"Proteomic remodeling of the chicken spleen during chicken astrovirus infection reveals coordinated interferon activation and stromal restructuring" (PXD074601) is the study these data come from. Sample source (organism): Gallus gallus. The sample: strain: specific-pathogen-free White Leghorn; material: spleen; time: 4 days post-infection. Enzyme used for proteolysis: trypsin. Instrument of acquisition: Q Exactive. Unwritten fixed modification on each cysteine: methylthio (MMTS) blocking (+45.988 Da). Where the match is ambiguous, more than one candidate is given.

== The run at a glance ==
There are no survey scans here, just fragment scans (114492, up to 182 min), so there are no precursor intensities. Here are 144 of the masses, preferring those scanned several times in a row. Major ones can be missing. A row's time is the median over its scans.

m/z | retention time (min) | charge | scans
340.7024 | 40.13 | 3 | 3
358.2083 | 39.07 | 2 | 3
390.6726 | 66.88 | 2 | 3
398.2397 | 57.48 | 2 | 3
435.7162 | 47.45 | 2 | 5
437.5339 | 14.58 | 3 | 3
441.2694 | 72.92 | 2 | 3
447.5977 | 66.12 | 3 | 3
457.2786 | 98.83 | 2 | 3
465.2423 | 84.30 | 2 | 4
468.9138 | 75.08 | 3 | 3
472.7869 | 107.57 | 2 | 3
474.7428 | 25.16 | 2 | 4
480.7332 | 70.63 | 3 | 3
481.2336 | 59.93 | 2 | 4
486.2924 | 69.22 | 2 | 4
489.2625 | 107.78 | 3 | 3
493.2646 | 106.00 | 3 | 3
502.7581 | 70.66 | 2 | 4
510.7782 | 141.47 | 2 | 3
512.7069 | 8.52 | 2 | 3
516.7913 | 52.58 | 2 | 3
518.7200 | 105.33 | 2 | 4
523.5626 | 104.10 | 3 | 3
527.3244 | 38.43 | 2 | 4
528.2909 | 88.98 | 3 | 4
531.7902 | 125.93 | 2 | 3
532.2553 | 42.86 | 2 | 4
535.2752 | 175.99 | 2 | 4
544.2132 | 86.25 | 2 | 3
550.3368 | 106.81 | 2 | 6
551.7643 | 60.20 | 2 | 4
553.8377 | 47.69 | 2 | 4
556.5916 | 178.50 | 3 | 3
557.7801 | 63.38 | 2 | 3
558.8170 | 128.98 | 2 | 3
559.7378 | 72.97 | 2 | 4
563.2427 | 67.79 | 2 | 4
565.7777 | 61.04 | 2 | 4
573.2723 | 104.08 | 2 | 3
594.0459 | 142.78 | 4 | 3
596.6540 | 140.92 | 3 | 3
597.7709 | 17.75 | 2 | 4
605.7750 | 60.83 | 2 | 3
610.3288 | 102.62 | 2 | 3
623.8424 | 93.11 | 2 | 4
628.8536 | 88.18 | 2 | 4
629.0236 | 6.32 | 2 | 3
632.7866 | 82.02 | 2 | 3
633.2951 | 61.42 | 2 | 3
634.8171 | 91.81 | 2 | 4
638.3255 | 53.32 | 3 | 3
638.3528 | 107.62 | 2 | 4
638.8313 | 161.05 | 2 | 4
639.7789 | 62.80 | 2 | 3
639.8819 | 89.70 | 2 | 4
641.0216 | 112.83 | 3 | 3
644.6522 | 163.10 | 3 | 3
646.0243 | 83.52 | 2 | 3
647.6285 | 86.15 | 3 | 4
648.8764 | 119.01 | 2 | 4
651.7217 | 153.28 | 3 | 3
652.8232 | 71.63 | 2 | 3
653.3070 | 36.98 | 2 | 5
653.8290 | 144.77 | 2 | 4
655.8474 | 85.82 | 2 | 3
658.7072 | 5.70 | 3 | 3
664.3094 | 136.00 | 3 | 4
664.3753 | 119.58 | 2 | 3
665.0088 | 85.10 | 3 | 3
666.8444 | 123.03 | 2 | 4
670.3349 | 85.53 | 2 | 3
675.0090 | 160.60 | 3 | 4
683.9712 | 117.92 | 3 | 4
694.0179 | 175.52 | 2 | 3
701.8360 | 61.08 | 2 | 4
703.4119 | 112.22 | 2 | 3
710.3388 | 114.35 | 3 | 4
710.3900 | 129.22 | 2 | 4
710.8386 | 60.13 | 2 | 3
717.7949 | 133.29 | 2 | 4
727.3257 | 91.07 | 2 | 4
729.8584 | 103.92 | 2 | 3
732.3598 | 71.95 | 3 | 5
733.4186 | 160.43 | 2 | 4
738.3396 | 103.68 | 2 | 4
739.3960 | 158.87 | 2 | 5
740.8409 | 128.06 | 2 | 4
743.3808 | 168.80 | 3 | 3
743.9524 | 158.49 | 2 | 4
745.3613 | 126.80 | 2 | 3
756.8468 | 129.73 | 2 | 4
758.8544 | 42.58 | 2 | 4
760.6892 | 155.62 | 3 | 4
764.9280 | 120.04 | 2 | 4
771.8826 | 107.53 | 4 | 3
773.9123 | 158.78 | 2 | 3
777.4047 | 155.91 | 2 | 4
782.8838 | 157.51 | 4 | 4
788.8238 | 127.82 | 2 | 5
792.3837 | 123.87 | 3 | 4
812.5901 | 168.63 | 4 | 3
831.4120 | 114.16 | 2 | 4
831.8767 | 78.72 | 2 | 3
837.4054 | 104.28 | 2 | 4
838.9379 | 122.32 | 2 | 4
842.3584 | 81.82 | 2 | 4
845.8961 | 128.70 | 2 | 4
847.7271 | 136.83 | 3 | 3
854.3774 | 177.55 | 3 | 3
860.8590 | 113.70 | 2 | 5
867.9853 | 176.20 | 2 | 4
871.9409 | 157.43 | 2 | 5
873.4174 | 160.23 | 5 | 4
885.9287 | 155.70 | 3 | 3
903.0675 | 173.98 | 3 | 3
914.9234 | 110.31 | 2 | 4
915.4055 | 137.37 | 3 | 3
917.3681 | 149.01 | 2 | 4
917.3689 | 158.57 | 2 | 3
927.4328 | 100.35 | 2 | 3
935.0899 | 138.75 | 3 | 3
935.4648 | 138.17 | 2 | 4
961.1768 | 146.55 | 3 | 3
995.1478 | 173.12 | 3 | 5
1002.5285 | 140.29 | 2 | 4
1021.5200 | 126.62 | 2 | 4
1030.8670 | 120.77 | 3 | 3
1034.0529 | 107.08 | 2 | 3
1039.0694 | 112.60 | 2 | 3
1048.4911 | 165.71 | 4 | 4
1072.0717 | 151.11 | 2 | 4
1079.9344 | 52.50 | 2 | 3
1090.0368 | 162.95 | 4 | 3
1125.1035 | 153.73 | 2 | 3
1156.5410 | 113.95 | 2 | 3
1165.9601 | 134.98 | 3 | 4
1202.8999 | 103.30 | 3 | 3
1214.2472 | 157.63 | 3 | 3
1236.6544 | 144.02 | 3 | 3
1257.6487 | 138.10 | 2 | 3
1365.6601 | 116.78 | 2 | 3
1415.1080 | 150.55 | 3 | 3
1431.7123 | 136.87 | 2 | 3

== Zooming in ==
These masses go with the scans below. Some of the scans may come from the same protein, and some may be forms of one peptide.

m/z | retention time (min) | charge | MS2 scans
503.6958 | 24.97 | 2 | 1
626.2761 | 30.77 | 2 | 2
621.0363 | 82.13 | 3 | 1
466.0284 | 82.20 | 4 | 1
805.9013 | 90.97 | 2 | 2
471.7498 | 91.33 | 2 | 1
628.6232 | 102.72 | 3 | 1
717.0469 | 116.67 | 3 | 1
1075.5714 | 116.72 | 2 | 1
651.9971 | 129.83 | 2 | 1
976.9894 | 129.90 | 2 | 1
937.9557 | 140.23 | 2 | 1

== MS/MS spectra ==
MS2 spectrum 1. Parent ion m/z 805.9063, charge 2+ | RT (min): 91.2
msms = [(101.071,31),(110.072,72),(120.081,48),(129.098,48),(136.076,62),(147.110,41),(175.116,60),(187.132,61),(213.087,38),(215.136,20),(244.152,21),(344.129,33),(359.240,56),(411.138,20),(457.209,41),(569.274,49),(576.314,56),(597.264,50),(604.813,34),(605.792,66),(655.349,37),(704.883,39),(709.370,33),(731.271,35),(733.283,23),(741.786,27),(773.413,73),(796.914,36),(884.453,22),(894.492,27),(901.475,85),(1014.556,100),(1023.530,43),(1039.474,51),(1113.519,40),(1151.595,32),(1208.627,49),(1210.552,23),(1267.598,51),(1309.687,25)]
Matches: {"SDVTGHLQGELDALR": 0.99}
Identified fragments:
y9 1014.556
y8 901.475
y7 773.413
imm(H) 110.072
y1 175.116
y3 359.240
y10 2+ 576.314
b6 597.264
b11 2+ 569.274
y11 1208.627
y13 2+ 704.883
y12 2+ 655.349
p-H2O 2+ 796.914
y11 2+ 604.813
y10 1151.595
imm(Q) 101.071
y12 1309.687
y8-NH3 884.453

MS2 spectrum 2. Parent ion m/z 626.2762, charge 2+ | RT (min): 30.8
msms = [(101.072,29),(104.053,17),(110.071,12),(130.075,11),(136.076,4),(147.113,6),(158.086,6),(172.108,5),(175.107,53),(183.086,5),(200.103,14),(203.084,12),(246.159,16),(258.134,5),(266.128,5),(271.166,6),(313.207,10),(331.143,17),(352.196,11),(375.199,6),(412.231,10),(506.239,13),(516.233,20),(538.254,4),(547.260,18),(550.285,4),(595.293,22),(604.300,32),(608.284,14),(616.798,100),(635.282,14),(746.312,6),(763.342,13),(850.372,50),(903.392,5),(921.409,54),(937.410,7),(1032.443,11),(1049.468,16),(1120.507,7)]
Matches: {"MAQASQEMEAR": 0.99}
Identified fragments:
y8 921.409
y7 850.372
imm(Q) 101.072
y9-H2O 2+ 516.233
imm(M) 104.053
b3 331.143
y9 1049.468
y2 246.159
internal AQ 200.103
y5 635.282
y6 763.342
y4 506.239
b2 203.084
y9-NH3 1032.443
y10 1120.507
b7 746.312
y3 375.199
y8-H2O 903.392
internal AQ-CO 172.108

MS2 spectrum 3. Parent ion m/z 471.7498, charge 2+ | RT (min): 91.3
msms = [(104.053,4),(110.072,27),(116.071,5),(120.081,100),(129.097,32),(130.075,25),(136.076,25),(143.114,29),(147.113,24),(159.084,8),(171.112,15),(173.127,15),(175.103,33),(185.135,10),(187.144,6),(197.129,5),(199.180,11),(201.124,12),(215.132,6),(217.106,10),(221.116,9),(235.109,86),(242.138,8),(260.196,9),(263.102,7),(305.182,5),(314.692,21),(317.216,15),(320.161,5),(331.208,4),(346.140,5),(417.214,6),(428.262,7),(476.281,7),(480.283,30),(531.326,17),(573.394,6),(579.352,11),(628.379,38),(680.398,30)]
Matches: {"DFTVYGLK": 0.99}
Identified fragments:
imm(F) 120.081
a2 235.109
y6 680.398
y4 480.283
imm(Y) 136.076
y1 147.113
internal TV-CO 173.127
y3 317.216
internal GL 171.112
internal TV 201.124
y5 579.352
y2 260.196
b2 263.102
b3-H2O 346.140
internal VYG 320.161

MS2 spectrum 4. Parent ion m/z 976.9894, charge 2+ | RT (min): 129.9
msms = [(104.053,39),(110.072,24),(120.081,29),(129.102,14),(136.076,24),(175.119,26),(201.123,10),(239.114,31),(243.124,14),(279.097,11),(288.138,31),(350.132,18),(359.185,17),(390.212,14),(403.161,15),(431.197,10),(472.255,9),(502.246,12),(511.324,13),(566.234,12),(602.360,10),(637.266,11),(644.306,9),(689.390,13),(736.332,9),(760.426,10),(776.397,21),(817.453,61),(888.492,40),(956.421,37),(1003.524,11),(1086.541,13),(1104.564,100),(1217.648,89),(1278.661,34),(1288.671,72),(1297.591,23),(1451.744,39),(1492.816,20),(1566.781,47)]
Matches: {"VGMVDYALESAGASVINTR": 0.99}
Identified fragments:
y11 1104.564
y12 1217.648
y13 1288.671
y8 817.453
y15 1566.781
y9 888.492
imm(M) 104.053
y14 1451.744
b3 288.138
y1 175.119
imm(Y) 136.076
internal DYA 350.132
internal GMVD 403.161
y3 390.212
a2 129.102
y6 689.390
y11-H2O 1086.541
internal DY 279.097
y5 602.360
y7 760.426
b7 736.332

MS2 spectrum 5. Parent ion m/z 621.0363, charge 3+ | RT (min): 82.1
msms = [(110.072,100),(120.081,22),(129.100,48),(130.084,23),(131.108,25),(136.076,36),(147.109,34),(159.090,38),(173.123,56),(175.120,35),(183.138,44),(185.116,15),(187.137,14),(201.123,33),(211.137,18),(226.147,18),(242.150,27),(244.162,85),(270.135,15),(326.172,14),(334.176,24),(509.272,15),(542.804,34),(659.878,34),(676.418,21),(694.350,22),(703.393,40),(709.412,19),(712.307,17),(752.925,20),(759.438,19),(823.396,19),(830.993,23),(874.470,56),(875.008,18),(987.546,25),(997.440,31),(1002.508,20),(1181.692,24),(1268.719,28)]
Matches: {"LSSLIRPTAVTLEHVPK": 0.60}
Identified fragments:
imm(H) 110.072
y2 244.162
b2 201.123
y1-NH3 130.084
y15 2+ 830.993

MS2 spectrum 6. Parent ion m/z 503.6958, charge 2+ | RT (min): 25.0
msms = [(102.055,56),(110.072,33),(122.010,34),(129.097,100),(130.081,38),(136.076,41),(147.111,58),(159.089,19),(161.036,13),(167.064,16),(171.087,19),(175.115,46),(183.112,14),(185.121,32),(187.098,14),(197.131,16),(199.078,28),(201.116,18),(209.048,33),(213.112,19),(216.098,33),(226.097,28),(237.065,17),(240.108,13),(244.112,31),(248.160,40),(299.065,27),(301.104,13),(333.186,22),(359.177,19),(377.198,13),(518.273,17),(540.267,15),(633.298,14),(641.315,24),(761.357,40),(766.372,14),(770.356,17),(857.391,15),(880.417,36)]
Matches: {"CSETYETK": 0.99}
Identified fragments:
y1 147.111
imm(E) 102.055
imm(Y) 136.076
y2 248.160
a1 122.010
y5 641.315
y6 770.356
y7 857.391
y4 540.267
y3 377.198

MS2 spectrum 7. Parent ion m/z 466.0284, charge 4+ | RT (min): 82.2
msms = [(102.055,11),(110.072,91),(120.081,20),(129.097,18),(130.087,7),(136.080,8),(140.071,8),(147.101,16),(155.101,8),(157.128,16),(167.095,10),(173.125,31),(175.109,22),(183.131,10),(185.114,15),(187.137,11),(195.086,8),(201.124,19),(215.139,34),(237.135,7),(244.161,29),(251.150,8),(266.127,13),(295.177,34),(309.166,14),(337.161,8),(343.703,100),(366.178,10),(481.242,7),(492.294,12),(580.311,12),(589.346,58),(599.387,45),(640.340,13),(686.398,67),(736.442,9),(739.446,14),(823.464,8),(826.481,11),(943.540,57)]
Matches: {"LSSLIRPTAVTLEHVPK": 0.60}
Identified fragments:
imm(H) 110.072
y2 244.161
b2 201.124
imm(E) 102.055
y7 823.464
y1-NH3 130.087

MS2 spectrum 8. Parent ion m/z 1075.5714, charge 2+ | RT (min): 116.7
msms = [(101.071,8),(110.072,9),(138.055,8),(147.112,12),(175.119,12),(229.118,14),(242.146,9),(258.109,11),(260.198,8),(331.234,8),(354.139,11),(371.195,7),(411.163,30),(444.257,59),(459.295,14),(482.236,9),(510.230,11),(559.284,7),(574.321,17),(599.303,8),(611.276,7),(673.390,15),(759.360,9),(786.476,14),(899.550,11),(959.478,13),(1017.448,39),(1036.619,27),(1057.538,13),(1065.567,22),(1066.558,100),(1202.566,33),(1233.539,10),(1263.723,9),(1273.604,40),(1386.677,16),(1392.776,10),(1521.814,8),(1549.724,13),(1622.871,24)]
Matches: {"QGGAGGVTEEQVHLIVDQALK via the M+1 peak": 0.99}
Identified fragments:
p-NH3 2+ 1066.558
b6-NH3 411.163
y9 1036.619
y14 1622.871
y5 574.321
y6 673.390
y7 786.476
y4 459.295
y1 147.112
internal EQ 258.109
y8 899.550
b5-NH3 354.139
b7-NH3 510.230
y12 1392.776
b13-NH3 1233.539
y11 1263.723
imm(H) 110.072
y3 331.234
y13 1521.814
a1 101.071
y2 260.198
b8-NH3 611.276

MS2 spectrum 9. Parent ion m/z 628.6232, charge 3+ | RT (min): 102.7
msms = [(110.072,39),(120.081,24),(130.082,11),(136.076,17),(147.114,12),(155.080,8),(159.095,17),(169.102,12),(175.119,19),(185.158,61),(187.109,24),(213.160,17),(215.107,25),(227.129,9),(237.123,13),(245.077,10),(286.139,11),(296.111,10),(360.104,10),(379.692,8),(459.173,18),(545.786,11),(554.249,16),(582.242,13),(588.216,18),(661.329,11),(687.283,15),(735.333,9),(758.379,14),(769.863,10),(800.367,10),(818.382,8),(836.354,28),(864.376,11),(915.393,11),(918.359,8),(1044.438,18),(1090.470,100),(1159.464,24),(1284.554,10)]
Matches: {"VLSNWGHPEYTCIYR": 0.90}
Identified fragments:
y8 1090.470
imm(H) 110.072
y13 2+ 836.354
y1 175.119
b2 213.160
imm(Y) 136.076
imm(W) 159.095
y6 864.376
y10 1284.554

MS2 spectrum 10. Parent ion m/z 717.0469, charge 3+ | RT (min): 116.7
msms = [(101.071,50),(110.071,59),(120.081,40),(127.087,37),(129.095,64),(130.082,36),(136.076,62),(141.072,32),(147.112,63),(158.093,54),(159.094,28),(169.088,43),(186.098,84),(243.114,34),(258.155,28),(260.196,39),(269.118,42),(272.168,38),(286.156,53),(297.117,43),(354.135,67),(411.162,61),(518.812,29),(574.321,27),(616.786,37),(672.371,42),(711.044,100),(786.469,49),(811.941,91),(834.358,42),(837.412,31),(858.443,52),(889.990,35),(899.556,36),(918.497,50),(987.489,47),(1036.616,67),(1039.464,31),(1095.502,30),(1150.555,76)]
Matches: {"QGGAGGVTEEQVHLIVDQALK": 0.90}
Identified fragments:
p-H2O 3+ 711.044
y14 2+ 811.941
y9 1036.616
y1 147.112
b6-NH3 411.162
imm(H) 110.071
a2 158.093
a1 101.071
y17 2+ 918.497
y7 786.469
b4-NH3 297.117
y2 260.196
b13-H2O 2+ 616.786
y8 899.556
y16 2+ 889.990
b17-NH3 2+ 837.412
b12-H2O 1095.502
y9 2+ 518.812
y5 574.321

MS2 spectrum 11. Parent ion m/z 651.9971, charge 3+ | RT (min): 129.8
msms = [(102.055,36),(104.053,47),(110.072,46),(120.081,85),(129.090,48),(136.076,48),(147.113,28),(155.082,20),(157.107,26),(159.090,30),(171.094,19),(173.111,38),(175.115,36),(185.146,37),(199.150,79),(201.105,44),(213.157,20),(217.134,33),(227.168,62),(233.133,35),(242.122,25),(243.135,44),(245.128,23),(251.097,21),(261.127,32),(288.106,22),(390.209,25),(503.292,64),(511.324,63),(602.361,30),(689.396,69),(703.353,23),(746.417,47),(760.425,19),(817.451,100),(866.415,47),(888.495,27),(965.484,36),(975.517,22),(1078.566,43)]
Matches: {"VGMVDYALESAGASVINTR via the M+1 peak": 0.90}
Identified fragments:
y8 817.451
y6 689.396
y4 503.292
imm(Y) 136.076
imm(M) 104.053
imm(E) 102.055
y5 602.361
y9 888.495
y1-H2O 157.107
y3 390.209
y10 975.517
y7 760.425

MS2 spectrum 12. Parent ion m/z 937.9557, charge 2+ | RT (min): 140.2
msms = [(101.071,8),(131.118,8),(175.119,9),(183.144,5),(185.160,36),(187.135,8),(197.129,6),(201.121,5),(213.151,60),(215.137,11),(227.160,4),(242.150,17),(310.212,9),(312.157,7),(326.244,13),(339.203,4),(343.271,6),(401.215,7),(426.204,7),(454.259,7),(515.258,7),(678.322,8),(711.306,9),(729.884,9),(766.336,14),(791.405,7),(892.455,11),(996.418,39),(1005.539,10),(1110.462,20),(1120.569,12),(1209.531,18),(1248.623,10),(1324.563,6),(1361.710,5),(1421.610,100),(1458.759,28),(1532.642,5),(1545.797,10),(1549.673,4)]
Matches: {"VILQPDVNPGNCWAFR": 0.90}
Identified fragments:
y12 1421.610
y8 996.418
y9 1110.462
y10 1209.531
internal LQ 242.150
y13-H2O 2+ 766.336
b3 326.244
y1 175.119
y12 2+ 711.306
imm(Q) 101.071
internal PDV 312.157
y11 1324.563
y13-NH3 1532.642
internal LQP 339.203
y13 1549.673
Probable co-eluting peptide: ITISPLQDLTLYNPER, charge 2, m/z 937.01; its peaks: y3 401.215, y4 515.258, y5 678.322, y6 791.405, y7 892.455, y8 1005.539, y9 1120.569, y10 1248.623, y11 1361.710, y12 1458.759, y13 1545.797

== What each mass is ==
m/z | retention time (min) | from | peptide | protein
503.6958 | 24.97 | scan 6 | CSETYETK | SUN2
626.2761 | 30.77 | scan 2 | MAQASQEMEAR | SUN2
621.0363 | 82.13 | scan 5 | LSSLIRPTAVTLEHVPK (uncertain) | SUN2, if the peptide is right
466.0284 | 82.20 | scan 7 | LSSLIRPTAVTLEHVPK (uncertain) | SUN2, if the peptide is right
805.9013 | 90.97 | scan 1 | SDVTGHLQGELDALR | SUN2
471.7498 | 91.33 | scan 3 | DFTVYGLK | SUN2
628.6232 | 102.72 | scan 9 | VLSNWGHPEYTCIYR | SUN2
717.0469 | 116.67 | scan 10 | QGGAGGVTEEQVHLIVDQALK | SUN2
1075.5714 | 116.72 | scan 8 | QGGAGGVTEEQVHLIVDQALK via the M+1 peak | SUN2
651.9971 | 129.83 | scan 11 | VGMVDYALESAGASVINTR via the M+1 peak | SUN2
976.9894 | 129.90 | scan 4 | VGMVDYALESAGASVINTR | SUN2
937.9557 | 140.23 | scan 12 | VILQPDVNPGNCWAFR | SUN2

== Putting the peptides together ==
- Scans 1, 2, 3, 4, 6, 8, 9, 10, 11 and 12: 8 peptides of Sad1 and UNC84 domain containing 2 (SUN2, A0A8V0YMK5). These scans cover residues 330-344, 358-368, 498-518, 525-551, 571-586, 626-633 and 675-689 of its 698 residues. Scans 5 and 7 may belong here too.